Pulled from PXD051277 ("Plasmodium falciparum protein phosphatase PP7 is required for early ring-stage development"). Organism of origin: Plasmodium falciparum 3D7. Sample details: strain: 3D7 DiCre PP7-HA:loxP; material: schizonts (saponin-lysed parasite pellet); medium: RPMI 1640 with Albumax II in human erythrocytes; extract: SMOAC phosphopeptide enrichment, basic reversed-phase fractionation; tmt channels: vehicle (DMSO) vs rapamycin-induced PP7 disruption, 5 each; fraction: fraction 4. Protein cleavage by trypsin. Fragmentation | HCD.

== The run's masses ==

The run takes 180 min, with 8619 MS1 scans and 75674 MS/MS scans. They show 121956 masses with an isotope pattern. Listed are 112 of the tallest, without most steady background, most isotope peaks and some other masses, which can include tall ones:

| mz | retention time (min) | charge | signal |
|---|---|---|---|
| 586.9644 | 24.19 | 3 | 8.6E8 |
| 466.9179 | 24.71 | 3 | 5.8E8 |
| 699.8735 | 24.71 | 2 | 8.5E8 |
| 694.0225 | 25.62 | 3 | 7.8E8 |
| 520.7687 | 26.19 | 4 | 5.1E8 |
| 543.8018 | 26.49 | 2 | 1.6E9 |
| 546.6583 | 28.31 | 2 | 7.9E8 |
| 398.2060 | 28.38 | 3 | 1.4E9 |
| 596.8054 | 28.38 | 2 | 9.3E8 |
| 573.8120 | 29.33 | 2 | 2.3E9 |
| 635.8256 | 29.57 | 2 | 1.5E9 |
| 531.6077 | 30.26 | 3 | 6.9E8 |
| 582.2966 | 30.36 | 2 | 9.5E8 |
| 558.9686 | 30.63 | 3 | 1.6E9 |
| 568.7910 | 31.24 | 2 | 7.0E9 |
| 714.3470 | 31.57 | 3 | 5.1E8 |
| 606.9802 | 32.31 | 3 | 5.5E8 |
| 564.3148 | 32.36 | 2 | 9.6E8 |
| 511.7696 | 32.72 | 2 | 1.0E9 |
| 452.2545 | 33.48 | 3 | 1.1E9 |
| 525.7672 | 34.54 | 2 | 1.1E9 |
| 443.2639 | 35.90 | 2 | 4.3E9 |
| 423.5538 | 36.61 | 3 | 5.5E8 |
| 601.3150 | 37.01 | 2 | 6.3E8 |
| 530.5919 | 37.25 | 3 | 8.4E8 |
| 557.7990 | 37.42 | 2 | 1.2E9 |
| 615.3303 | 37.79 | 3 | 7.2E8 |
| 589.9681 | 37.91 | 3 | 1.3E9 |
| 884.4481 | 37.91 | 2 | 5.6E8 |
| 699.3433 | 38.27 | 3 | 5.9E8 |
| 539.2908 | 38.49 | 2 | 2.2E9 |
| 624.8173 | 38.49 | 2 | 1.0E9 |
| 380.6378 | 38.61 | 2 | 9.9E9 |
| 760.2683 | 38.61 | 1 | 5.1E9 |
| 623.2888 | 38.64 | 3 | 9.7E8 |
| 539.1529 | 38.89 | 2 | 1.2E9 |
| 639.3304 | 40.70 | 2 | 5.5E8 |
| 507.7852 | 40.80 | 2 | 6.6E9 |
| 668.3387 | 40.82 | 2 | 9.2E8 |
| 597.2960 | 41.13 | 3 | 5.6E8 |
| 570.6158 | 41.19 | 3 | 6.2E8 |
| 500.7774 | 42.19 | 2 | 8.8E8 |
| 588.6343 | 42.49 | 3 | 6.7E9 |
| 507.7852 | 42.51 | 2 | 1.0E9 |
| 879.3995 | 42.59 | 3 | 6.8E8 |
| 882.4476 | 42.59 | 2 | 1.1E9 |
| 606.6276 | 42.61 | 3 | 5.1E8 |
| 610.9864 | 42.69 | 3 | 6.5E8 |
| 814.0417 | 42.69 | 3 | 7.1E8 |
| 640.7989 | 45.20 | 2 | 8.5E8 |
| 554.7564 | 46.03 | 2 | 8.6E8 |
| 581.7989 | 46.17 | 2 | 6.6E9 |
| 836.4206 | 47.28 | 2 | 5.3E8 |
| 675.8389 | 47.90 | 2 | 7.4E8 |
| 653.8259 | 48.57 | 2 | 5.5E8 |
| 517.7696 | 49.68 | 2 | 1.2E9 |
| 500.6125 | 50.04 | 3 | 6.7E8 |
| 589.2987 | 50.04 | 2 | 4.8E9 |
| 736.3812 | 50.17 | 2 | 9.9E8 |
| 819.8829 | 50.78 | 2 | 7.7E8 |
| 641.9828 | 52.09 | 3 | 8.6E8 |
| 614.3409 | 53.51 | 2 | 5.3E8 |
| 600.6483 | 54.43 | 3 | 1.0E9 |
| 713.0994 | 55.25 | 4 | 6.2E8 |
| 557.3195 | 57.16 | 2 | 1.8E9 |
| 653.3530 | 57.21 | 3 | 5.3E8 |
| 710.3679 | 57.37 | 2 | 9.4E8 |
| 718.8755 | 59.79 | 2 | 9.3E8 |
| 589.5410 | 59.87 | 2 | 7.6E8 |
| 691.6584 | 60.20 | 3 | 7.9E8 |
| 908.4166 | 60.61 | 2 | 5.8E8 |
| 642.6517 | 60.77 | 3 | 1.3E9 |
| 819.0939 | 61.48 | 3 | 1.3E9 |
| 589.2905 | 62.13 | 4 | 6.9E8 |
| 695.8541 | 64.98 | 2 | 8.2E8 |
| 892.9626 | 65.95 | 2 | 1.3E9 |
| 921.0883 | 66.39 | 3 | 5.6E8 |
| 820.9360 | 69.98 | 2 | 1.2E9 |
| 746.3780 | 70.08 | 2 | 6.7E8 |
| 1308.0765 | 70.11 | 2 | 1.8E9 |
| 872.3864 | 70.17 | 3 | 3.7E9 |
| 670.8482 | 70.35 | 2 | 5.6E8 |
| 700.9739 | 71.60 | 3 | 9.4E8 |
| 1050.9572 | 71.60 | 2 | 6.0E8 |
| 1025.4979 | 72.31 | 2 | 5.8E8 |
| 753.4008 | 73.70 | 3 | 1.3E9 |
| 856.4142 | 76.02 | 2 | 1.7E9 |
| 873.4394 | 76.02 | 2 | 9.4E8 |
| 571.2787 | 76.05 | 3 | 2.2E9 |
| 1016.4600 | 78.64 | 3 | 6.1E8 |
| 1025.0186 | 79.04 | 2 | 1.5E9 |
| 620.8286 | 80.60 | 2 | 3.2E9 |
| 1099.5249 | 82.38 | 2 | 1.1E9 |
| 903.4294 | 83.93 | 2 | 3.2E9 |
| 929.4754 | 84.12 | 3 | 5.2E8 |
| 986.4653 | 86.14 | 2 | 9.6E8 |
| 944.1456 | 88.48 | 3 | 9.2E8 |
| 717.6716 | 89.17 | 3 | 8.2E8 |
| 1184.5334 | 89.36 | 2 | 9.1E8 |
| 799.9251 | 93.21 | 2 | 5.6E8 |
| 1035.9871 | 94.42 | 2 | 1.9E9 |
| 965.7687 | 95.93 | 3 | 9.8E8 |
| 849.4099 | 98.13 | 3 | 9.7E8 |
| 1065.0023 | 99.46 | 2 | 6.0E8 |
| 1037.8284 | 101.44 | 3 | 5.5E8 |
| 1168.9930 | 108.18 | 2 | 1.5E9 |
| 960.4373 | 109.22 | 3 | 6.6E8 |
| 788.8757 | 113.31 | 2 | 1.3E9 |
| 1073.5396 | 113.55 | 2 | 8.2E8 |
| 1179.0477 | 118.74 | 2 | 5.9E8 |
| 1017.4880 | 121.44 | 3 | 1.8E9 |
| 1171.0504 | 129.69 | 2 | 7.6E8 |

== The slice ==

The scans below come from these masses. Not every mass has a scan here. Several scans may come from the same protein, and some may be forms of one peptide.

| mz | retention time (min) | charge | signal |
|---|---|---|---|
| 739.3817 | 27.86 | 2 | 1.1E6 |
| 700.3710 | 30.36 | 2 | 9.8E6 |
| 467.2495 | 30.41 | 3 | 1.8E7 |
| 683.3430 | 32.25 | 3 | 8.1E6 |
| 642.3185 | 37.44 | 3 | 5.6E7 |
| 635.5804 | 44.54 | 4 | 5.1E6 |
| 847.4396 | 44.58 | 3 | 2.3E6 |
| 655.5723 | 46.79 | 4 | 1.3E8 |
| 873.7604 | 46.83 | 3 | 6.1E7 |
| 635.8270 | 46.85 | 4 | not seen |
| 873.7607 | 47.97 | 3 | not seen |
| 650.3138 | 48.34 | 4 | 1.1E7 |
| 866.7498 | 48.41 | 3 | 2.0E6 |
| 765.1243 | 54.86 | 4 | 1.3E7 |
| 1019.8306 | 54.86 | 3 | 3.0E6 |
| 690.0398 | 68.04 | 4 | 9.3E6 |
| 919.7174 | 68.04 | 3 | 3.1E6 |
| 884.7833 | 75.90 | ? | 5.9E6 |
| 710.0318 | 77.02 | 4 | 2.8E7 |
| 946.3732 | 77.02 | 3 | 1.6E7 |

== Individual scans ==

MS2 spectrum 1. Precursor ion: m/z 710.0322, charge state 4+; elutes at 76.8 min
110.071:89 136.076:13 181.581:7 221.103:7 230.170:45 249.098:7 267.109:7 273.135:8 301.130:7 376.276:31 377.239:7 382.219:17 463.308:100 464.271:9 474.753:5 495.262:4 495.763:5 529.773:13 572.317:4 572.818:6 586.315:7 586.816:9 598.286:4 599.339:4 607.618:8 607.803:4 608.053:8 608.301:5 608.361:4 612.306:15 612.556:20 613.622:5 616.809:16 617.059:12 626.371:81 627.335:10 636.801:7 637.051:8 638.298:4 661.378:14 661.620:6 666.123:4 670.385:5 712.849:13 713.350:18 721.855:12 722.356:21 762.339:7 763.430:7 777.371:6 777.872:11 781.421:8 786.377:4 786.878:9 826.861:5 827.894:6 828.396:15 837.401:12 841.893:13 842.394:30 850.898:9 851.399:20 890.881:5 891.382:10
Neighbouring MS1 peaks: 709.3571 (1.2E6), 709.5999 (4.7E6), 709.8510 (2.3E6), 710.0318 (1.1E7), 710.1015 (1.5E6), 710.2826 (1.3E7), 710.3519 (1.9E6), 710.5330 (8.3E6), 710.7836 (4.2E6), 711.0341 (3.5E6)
Fragment matches: y2 (463.31); imm(H) (110.07); y3 (626.37); tag ion (230.17); y1 (376.28); y4^2 (382.22); imm(Y) (136.08); b3 (627.34); b2 (464.27); int(YH-28) (273.14); int(EH-18) (249.10); b1 (377.24); int(YH) (301.13); y4 (763.43); int(EH) (267.11); b6-98^2+i (495.76); y3-18 (608.36); b6-98^2 (495.26); a3 (599.34)
Assignment: [+229.1629]-FSYHS[+79.9663]RS[+79.9663]IS[+79.9663]S[+79.9663]DEEHYSK[+229.1629]
Confidence: 90%
Source protein: Splicing factor U2AF large subunit, putative (PF3D7_1468800, Q8IKE9)

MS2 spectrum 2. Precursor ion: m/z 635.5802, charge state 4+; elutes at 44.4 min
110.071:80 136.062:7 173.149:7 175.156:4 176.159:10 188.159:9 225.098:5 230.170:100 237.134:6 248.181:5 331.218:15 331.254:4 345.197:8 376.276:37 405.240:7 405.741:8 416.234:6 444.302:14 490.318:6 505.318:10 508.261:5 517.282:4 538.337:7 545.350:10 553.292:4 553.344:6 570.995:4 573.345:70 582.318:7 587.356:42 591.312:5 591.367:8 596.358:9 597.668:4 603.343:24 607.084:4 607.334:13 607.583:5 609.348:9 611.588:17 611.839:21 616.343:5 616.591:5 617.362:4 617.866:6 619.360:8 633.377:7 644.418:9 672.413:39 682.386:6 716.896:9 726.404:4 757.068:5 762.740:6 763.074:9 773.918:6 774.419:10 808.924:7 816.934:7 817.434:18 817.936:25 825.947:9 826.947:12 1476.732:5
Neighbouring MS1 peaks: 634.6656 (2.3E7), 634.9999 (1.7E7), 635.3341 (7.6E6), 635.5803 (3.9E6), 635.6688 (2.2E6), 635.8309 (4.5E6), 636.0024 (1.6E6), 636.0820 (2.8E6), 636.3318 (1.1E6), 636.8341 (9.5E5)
Fragment matches: tag ion (230.17); imm(H) (110.07); b3 (573.35); b4 (672.41); y1 (376.28); b1 (331.22); b2 (444.30); a3 (545.35); y2 (505.32); a4 (644.42); y3 (633.38); b5^2 (405.24); y10-98^2 (816.93); y6^2+i (617.87); y6^2 (617.36)
Assignment: [+229.1629]-TIEVHS[+79.9663]NSEENK[+229.1629]QEK[+229.1629]
Confidence: 70%
Close rivals: [+229.1629]-TIEVHSNS[+79.9663]EENK[+229.1629]QEK[+229.1629] (30%)
Source protein: Splicing factor U2AF large subunit, putative (PF3D7_1468800, Q8IKE9)

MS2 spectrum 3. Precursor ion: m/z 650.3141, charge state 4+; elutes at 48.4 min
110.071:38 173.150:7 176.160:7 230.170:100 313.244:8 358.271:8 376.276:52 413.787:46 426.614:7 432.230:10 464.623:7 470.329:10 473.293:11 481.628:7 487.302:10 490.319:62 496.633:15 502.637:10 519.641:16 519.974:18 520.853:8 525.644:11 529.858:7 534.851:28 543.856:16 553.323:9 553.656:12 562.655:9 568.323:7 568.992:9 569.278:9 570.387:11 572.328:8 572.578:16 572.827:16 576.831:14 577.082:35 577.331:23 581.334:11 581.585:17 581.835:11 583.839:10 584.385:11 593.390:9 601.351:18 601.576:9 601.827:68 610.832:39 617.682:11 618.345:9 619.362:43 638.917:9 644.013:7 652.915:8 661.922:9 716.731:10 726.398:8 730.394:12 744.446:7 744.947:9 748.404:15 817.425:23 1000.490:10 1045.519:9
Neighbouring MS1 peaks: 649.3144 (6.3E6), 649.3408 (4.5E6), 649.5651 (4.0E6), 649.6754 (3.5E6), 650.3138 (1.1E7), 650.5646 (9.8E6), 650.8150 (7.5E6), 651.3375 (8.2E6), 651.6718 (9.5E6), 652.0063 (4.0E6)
Fragment matches: tag ion (230.17); y2 (490.32); y1 (376.28); b3-98^2 (413.79); y3 (619.36); imm(H) (110.07); b5-98^2 (534.85); y5-98 (817.43); y3-18 (601.35); y4 (748.40); y4-18 (730.39); b6-98^2 (584.39); y2-17 (473.29); b4-98^2 (470.33); b5^2 (583.84); b7-98^2 (652.92)
Assignment: [+229.1629]-RK[+229.1629]T[+79.9663]IEVHS[+79.9663]NS[+79.9663]EENK[+229.1629]
Confidence: 98%
Source protein: Splicing factor U2AF large subunit, putative (PF3D7_1468800, Q8IKE9)

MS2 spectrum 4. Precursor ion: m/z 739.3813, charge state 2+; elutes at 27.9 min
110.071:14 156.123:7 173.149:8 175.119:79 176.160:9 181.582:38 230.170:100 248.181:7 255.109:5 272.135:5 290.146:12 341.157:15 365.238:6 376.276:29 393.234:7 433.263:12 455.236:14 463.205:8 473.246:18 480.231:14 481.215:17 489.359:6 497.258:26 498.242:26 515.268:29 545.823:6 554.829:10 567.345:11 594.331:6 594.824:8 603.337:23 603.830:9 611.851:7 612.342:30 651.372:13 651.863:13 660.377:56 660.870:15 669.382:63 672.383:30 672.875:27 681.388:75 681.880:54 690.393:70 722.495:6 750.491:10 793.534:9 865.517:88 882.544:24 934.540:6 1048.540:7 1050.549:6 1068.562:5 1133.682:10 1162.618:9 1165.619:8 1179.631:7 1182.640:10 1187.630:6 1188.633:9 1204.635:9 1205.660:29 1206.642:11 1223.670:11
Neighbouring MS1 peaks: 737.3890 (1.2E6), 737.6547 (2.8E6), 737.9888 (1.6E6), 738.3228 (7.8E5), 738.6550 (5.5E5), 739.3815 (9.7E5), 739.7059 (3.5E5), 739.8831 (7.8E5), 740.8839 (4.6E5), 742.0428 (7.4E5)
Fragment matches: tag ion (230.17); b3 (865.52); y1 (175.12); precursor-98^2 (690.39); b6-98 (1205.66); y4-98 (515.27); b6-98^2 (603.34); y2 (290.15); b2 (750.49); b1 (393.23); b4-98 (934.54); b5-98^2 (545.82); a1 (365.24); a2 (722.50); y2-18 (272.14)
Assignment: [+229.1629]-YK[+229.1629]DS[+79.9663]RDR
Confidence: 99%
Source protein: Splicing factor U2AF large subunit, putative (PF3D7_1468800, Q8IKE9)

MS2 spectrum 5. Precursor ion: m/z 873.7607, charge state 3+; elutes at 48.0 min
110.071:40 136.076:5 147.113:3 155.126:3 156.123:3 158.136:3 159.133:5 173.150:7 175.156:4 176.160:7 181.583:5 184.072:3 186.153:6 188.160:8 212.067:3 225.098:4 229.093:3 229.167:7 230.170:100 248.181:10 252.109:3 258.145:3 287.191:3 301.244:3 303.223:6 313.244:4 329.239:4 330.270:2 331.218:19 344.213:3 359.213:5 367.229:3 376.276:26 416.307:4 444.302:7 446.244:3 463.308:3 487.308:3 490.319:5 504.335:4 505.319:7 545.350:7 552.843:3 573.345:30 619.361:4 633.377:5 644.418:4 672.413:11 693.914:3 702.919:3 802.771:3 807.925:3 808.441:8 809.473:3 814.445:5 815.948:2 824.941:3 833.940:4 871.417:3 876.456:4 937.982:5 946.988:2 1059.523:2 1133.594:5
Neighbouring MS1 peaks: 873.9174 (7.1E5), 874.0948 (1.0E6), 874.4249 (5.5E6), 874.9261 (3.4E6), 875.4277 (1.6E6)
Fragment matches: tag ion (230.17); imm(H) (110.07); b3 (573.35); y1 (376.28); b1 (331.22); b4 (672.41); a3 (545.35); y2 (505.32); b2 (444.30); a1 (303.22); y3 (633.38); a4 (644.42); a2 (416.31); b5 (809.47); y5^2 (552.84); y2-18 (487.31)
Assignment: [+229.1629]-TIEVHS[+79.9663]NS[+79.9663]EENK[+229.1629]QEK[+229.1629]
Confidence: 99%
Source protein: Splicing factor U2AF large subunit, putative (PF3D7_1468800, Q8IKE9)

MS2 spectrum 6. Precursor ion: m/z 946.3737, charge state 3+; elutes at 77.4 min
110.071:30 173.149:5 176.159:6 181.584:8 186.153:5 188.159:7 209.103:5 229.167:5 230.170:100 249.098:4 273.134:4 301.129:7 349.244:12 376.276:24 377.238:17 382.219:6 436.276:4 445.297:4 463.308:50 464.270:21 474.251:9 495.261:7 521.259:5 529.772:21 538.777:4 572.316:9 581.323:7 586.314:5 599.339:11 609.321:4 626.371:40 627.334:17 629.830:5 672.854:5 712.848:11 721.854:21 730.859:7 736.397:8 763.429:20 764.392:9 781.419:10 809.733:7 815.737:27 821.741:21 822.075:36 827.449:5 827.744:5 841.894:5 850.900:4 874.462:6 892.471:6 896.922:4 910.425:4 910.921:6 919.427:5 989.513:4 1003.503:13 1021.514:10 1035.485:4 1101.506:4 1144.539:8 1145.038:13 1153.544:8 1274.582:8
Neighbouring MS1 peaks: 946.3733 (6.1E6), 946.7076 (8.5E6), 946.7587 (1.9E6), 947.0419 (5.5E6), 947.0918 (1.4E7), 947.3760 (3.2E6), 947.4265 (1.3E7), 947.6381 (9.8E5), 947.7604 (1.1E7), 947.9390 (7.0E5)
Same neutral mass as scan 1, in a different charge state. The peaks in common include that scan's b1, b2, b3, y1, y2, y3, y4 and y4^2.
Fragment matches: tag ion (230.17); y2 (463.31); y3 (626.37); imm(H) (110.07); y1 (376.28); b2 (464.27); y4 (763.43); b1 (377.24); b3 (627.33); y6-18 (1003.50); a1 (349.24); a3 (599.34); y6 (1021.51); b4 (764.39); a4 (736.40); int(YH) (301.13); b6-98^2 (495.26); y5 (892.47); y4^2 (382.22); y5-18 (874.46); y2-18 (445.30); b3-18 (609.32); b6-98 (989.51); a2 (436.28); int(YH-28) (273.13)
Assignment: [+229.1629]-FSYHS[+79.9663]RS[+79.9663]IS[+79.9663]S[+79.9663]DEEHYSK[+229.1629]
Confidence: 90%
Source protein: Splicing factor U2AF large subunit, putative (PF3D7_1468800, Q8IKE9)

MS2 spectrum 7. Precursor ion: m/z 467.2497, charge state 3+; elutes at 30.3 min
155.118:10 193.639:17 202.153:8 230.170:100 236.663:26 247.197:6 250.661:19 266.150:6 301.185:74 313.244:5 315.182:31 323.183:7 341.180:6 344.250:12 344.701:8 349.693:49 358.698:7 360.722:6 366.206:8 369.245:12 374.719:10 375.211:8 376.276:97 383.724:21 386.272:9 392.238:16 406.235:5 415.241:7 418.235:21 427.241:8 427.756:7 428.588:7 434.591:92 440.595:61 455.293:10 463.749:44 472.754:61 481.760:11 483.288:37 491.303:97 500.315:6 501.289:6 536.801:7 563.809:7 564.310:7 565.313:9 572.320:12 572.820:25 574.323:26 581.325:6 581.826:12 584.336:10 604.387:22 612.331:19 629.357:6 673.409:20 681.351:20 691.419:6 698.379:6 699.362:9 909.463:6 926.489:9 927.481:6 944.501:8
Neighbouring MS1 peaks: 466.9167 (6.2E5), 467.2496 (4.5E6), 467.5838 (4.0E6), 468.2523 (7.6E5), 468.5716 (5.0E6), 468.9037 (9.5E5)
Fragment matches: tag ion (230.17); y1 (376.28); y2 (491.30); precursor-98^3 (434.59); b4-98^2 (349.69); b6-98^2 (463.75); b2-17 (483.29); b3^2 (315.18); y3 (604.39); y4-98 (673.41); b2^2 (250.66); b3-17 (612.33); b1^2 (193.64); b1 (386.27); b6-98 (926.49); b4-98 (698.38); b3 (629.36); b2 (500.32); b5-98^2 (406.24)
Assignment: [+229.1629]-RNES[+79.9663]LDK[+229.1629]
Confidence: 99%
Source protein: Splicing factor U2AF large subunit, putative (PF3D7_1468800, Q8IKE9)

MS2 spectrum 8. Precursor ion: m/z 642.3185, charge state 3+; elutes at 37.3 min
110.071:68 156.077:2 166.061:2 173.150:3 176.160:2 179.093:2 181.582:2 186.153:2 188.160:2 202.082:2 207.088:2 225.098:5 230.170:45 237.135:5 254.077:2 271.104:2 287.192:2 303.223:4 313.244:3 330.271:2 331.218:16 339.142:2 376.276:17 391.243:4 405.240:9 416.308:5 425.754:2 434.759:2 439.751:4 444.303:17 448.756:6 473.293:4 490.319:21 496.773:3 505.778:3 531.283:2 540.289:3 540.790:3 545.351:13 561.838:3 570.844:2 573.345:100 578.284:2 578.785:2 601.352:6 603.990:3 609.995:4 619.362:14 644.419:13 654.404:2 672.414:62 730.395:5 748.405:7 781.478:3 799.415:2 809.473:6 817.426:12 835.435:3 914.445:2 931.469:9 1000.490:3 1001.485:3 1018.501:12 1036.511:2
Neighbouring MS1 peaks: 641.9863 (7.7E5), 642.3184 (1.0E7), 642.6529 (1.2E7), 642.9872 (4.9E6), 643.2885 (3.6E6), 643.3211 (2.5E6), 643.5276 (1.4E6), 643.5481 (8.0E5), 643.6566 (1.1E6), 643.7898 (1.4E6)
Compared with scan 3, the neutral mass is about 673.29 Da lighter. Recurring here: scan 3's y1, y2, y3 and y4.
Fragment matches: b3 (573.35); imm(H) (110.07); b4 (672.41); tag ion (230.17); y2 (490.32); y1 (376.28); b2 (444.30); b1 (331.22); y3 (619.36); a3 (545.35); a4 (644.42); y5-98 (817.43); y7-98 (1018.50); y6-98 (931.47); b5^2 (405.24); y4 (748.41); y3-18 (601.35); b6^2 (448.76); b5 (809.47); int(HS) (225.10); a2 (416.31); int(VH) (237.14); y4-18 (730.40); b6-18^2 (439.75); a1 (303.22); y2-17 (473.29); a5 (781.48); b8-98^2+i (540.79); b7-18^2 (496.77); b8-98^2 (540.29); b7^2 (505.78); y8-98^2+i (578.79); y8-98^2 (578.28); b4-18 (654.40); int(SN) (202.08); int(HSN) (339.14); int(HS-18) (207.09)
Assignment: [+229.1629]-TIEVHSNS[+79.9663]EENK[+229.1629]
Confidence: 55%
Close rivals: [+229.1629]-TIEVHS[+79.9663]NSEENK[+229.1629] (45%)
Source protein: Splicing factor U2AF large subunit, putative (PF3D7_1468800, Q8IKE9)

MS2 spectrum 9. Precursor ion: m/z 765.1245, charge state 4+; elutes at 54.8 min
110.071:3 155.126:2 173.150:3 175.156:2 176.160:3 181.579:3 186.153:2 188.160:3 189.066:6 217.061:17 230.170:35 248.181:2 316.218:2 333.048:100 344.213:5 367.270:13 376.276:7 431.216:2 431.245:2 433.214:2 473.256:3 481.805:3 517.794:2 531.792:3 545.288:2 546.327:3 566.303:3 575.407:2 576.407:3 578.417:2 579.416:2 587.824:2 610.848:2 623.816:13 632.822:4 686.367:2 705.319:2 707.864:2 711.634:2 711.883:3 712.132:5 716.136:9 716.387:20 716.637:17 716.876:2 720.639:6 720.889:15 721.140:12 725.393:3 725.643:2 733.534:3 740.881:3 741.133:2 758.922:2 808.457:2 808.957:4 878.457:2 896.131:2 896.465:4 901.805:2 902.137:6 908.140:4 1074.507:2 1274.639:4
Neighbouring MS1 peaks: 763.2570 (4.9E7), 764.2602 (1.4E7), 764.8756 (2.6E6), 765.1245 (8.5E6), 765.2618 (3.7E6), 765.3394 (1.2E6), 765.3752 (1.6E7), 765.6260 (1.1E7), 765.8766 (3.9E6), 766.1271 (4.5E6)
Fragment matches: tag ion (230.17); y2^2 (367.27); b7-98^2 (623.82); y1 (376.28); b1 (344.21); y10-98^2+i (808.96); y2 (733.53); y5^2 (546.33); b6-98^2 (566.30); y4^2 (481.81); b5^2 (531.79); b3 (545.29); y6^2 (610.85); b4 (705.32); y10-98^2 (808.46); a1 (316.22); y9-98^2 (758.92); b2 (431.25)
Assignment: [+229.1629]-NSNC[+57.0215]K[+229.1629]S[+79.9663]DVS[+79.9663]NIEENDK[+229.1629]K[+229.1629]
Confidence: 99%
Source protein: Splicing factor U2AF large subunit, putative (PF3D7_1468800, Q8IKE9)

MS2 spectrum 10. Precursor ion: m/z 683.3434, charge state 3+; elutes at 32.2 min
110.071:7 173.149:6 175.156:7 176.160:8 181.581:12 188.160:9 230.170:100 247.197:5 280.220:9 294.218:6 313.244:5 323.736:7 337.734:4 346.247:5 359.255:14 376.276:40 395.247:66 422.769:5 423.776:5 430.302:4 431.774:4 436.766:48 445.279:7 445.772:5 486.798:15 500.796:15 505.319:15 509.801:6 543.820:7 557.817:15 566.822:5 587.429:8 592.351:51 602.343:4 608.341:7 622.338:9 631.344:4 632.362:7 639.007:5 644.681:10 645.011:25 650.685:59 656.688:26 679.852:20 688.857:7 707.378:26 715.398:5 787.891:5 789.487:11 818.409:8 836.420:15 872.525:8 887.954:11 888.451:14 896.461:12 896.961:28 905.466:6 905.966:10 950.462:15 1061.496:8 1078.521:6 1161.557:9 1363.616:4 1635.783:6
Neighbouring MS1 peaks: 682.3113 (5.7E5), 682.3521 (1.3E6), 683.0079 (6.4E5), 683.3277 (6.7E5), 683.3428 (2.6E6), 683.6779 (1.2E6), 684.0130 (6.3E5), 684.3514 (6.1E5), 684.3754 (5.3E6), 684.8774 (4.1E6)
Fragment matches: tag ion (230.17); b3^2 (395.25); precursor-98^3 (650.69); y3 (592.35); b4-98^2 (436.77); y1 (376.28); y4 (707.38); b8-98^2 (679.85); y5 (836.42); y2 (505.32); b5-98^2 (500.80); y6 (950.46); b6-98^2 (557.82); b3 (789.49); b7-98^2 (622.34); y8-98 (1161.56); b1 (587.43); y7-17 (1061.50); b4-98 (872.53); y5-18 (818.41); b1^2 (294.22); y7 (1078.52); b10-98^2 (787.89); y10-98 (1363.62); b2^2 (337.73)
Assignment: [+229.1629]-K[+229.1629]SDT[+79.9663]QNEDSEK[+229.1629]
Confidence: 99%
Source protein: Splicing factor U2AF large subunit, putative (PF3D7_1468800, Q8IKE9)

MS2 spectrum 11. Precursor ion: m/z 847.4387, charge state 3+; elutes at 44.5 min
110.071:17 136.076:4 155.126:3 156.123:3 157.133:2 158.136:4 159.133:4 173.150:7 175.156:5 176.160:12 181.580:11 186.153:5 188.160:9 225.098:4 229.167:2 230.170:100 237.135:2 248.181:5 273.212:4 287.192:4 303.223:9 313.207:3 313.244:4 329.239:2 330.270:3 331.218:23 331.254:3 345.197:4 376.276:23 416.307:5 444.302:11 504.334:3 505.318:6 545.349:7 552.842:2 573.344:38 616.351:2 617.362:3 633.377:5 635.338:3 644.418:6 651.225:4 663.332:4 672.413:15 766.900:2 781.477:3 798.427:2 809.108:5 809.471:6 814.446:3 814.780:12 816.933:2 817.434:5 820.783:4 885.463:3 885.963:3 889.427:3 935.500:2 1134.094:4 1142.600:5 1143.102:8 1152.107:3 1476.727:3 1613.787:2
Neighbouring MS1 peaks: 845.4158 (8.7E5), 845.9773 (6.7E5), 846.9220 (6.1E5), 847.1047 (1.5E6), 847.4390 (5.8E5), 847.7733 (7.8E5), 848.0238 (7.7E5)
Fragment matches: tag ion (230.17); b3 (573.34); y1 (376.28); b1 (331.22); imm(H) (110.07); b4 (672.41); precursor-98^3+i (814.78); b2 (444.30); a1 (303.22); a3 (545.35); y2 (505.32); a4 (644.42); b5 (809.47); a2 (416.31); y10-98^2+i (817.43); y3 (633.38); y11-98^2+i (885.96); a5 (781.48); precursor-98^3 (814.45); y11-98^2 (885.46); y6^2 (617.36); y5^2 (552.84); y3-17 (616.35); y10-98^2 (816.93)
Assignment: [+229.1629]-TIEVHS[+79.9663]NSEENK[+229.1629]QEK[+229.1629] at M+1
Confidence: 70%
Close rivals: [+229.1629]-TIEVHSNS[+79.9663]EENK[+229.1629]QEK[+229.1629] at M+1 (30%)
Source protein: Splicing factor U2AF large subunit, putative (PF3D7_1468800, Q8IKE9)

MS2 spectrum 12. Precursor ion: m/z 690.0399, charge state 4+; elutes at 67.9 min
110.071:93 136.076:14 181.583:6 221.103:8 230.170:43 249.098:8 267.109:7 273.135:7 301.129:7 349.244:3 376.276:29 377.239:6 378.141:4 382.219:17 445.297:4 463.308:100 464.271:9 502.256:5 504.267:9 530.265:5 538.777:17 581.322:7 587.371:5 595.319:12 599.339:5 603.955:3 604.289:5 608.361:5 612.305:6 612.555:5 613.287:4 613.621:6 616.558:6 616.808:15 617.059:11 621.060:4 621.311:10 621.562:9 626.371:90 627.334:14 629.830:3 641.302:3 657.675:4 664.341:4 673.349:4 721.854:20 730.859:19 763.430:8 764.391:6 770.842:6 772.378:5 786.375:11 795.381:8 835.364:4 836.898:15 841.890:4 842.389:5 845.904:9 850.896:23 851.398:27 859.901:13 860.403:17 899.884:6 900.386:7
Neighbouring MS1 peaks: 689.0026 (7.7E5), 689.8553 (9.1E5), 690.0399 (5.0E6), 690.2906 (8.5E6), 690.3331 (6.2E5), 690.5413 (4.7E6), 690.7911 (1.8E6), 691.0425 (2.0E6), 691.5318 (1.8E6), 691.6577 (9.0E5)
Compared with scan 6, this peptide measures about 79.97 Da lighter. Recurring here: scan 6's b2, b3, b4, y1, y2, y3, y4 and y4^2.
Fragment matches: y2 (463.31); imm(H) (110.07); y3 (626.37); tag ion (230.17); y1 (376.28); y4^2 (382.22); b7-98^2 (538.78); imm(Y) (136.08); b3 (627.33); b8-98^2 (595.32); b6^2 (504.27); b2 (464.27); int(EH-18) (249.10); y4 (763.43); int(YH) (301.13); int(EH) (267.11); int(YH-28) (273.14); b1 (377.24); b4 (764.39); y3-18 (608.36); a3 (599.34); y6-18^2 (502.26); y2-18 (445.30); a1 (349.24)
Assignment: [+229.1629]-FSYHSRS[+79.9663]IS[+79.9663]S[+79.9663]DEEHYSK[+229.1629]
Confidence: 90%
Close rivals: [+229.1629]-FSYHS[+79.9663]RSIS[+79.9663]S[+79.9663]DEEHYSK[+229.1629] (5%)
Source protein: Splicing factor U2AF large subunit, putative (PF3D7_1468800, Q8IKE9)

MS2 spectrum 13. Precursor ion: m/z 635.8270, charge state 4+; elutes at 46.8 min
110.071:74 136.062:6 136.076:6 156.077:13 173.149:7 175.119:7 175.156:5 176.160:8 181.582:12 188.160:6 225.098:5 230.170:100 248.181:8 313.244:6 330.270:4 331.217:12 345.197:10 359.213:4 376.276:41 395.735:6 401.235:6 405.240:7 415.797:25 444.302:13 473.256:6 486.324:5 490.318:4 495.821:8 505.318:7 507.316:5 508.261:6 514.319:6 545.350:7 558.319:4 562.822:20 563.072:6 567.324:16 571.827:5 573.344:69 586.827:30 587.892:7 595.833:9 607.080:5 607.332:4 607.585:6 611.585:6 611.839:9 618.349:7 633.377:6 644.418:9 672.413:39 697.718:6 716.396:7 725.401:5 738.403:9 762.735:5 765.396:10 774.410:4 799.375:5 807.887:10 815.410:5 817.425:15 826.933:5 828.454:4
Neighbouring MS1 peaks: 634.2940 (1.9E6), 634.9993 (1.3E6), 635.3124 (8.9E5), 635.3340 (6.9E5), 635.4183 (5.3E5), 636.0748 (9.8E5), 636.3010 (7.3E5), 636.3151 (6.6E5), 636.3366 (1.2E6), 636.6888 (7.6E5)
Against scan 5, the neutral mass is about 78.98 Da lighter. Recurring here: that scan's b1, b2, b3, b4, y1, y2 and y3.
Fragment matches: tag ion (230.17); imm(H) (110.07); b3 (573.34); y1 (376.28); b4 (672.41); y10-98^2 (817.43); b2 (444.30); b1 (331.22); a4 (644.42); y4^2 (495.82); a3 (545.35); y2 (505.32); b5^2 (405.24); y8-98^2 (716.40); y3 (633.38)
Assignment: [+229.1629]-TIEVHSN[+0.9840]S[+79.9663]EENK[+229.1629]QEK[+229.1629]
Confidence: 80%
Close rivals: [+229.1629]-TIEVHSNS[+79.9663]EEN[+0.9840]K[+229.1629]QEK[+229.1629] (10%)
Source protein: Splicing factor U2AF large subunit, putative (PF3D7_1468800, Q8IKE9)

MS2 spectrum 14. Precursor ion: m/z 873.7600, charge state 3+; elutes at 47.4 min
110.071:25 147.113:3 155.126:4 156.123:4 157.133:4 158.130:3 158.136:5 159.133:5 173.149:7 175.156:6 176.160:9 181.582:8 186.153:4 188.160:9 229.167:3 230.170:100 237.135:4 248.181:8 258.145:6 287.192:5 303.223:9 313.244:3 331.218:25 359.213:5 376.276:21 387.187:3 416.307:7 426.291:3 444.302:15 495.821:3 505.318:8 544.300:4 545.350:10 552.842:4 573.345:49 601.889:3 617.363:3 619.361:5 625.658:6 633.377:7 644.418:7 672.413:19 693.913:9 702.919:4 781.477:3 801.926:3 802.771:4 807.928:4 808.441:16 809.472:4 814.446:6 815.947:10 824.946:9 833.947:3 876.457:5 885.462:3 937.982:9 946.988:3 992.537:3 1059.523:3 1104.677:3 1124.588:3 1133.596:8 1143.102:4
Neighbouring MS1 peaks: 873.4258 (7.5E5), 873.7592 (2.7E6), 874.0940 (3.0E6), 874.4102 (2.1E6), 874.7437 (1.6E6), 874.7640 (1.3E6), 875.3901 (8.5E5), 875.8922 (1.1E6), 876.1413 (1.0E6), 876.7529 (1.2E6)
The same precursor as scan 5. Shared peaks include that scan's b2, b3, b4, b5, y1, y2, y3 and y5^2.
Fragment matches: tag ion (230.17); b3 (573.35); imm(H) (110.07); b1 (331.22); y1 (376.28); b4 (672.41); b2 (444.30); a3 (545.35); a1 (303.22); y2 (505.32); a4 (644.42); a2 (416.31); y3 (633.38); y5^2 (552.84); b5 (809.47); b7-98 (992.54); b2-18 (426.29); a5 (781.48); y4^2 (495.82); y5 (1104.68); y6^2 (617.36)
Assignment: [+229.1629]-TIEVHS[+79.9663]NS[+79.9663]EENK[+229.1629]QEK[+229.1629]
Confidence: 99%
Source protein: Splicing factor U2AF large subunit, putative (PF3D7_1468800, Q8IKE9)

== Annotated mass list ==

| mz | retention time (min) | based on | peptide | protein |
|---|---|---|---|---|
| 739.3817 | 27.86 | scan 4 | [+229.1629]-YK[+229.1629]DS[+79.9663]RDR | Splicing factor U2AF large subunit, putative (Q8IKE9) |
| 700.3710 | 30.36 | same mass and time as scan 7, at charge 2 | [+229.1629]-RNES[+79.9663]LDK[+229.1629] | Splicing factor U2AF large subunit, putative (Q8IKE9) |
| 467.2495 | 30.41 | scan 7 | [+229.1629]-RNES[+79.9663]LDK[+229.1629] | Splicing factor U2AF large subunit, putative (Q8IKE9) |
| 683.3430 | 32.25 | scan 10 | [+229.1629]-K[+229.1629]SDT[+79.9663]QNEDSEK[+229.1629] | Splicing factor U2AF large subunit, putative (Q8IKE9) |
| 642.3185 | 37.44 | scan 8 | [+229.1629]-TIEVHSNS[+79.9663]EENK[+229.1629] (site uncertain) | Splicing factor U2AF large subunit, putative (Q8IKE9) |
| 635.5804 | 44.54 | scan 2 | [+229.1629]-TIEVHS[+79.9663]NSEENK[+229.1629]QEK[+229.1629] (site uncertain) | Splicing factor U2AF large subunit, putative (Q8IKE9) |
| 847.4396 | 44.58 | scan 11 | [+229.1629]-TIEVHS[+79.9663]NSEENK[+229.1629]QEK[+229.1629] at M+1 (site uncertain) | Splicing factor U2AF large subunit, putative (Q8IKE9) |
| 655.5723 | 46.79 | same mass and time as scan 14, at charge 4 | [+229.1629]-TIEVHS[+79.9663]NS[+79.9663]EENK[+229.1629]QEK[+229.1629] | Splicing factor U2AF large subunit, putative (Q8IKE9) |
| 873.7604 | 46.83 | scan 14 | [+229.1629]-TIEVHS[+79.9663]NS[+79.9663]EENK[+229.1629]QEK[+229.1629] | Splicing factor U2AF large subunit, putative (Q8IKE9) |
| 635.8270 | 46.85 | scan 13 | [+229.1629]-TIEVHSN[+0.9840]S[+79.9663]EENK[+229.1629]QEK[+229.1629] (uncertain) | Splicing factor U2AF large subunit, putative (Q8IKE9) |
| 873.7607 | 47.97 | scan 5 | [+229.1629]-TIEVHS[+79.9663]NS[+79.9663]EENK[+229.1629]QEK[+229.1629] | Splicing factor U2AF large subunit, putative (Q8IKE9) |
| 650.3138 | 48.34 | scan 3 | [+229.1629]-RK[+229.1629]T[+79.9663]IEVHS[+79.9663]NS[+79.9663]EENK[+229.1629] | Splicing factor U2AF large subunit, putative (Q8IKE9) |
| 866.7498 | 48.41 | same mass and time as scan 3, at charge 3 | [+229.1629]-RK[+229.1629]T[+79.9663]IEVHS[+79.9663]NS[+79.9663]EENK[+229.1629] | Splicing factor U2AF large subunit, putative (Q8IKE9) |
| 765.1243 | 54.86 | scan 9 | [+229.1629]-NSNC[+57.0215]K[+229.1629]S[+79.9663]DVS[+79.9663]NIEENDK[+229.1629]K[+229.1629] | Splicing factor U2AF large subunit, putative (Q8IKE9) |
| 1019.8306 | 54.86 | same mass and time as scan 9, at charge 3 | [+229.1629]-NSNC[+57.0215]K[+229.1629]S[+79.9663]DVS[+79.9663]NIEENDK[+229.1629]K[+229.1629] | Splicing factor U2AF large subunit, putative (Q8IKE9) |
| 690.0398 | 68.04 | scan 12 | [+229.1629]-FSYHSRS[+79.9663]IS[+79.9663]S[+79.9663]DEEHYSK[+229.1629] (site uncertain) | Splicing factor U2AF large subunit, putative (Q8IKE9) |
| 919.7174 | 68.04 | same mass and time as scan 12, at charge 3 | [+229.1629]-FSYHSRS[+79.9663]IS[+79.9663]S[+79.9663]DEEHYSK[+229.1629] (site uncertain) | Splicing factor U2AF large subunit, putative (Q8IKE9) |
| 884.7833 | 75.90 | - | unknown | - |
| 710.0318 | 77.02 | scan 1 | [+229.1629]-FSYHS[+79.9663]RS[+79.9663]IS[+79.9663]S[+79.9663]DEEHYSK[+229.1629] | Splicing factor U2AF large subunit, putative (Q8IKE9) |
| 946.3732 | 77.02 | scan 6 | [+229.1629]-FSYHS[+79.9663]RS[+79.9663]IS[+79.9663]S[+79.9663]DEEHYSK[+229.1629] | Splicing factor U2AF large subunit, putative (Q8IKE9) |

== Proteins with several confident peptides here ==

- Scans 1, 2, 3, 4, 5, 6, 7, 8, 9, 10, 11, 12, 13 and 14: 8 peptides of Splicing factor U2AF large subunit, putative (PF3D7_1468800, Q8IKE9). These scans cover residues 10-26, 30-40, 195-201, 237-253, 318-324 and 327-343 of its 833 residues.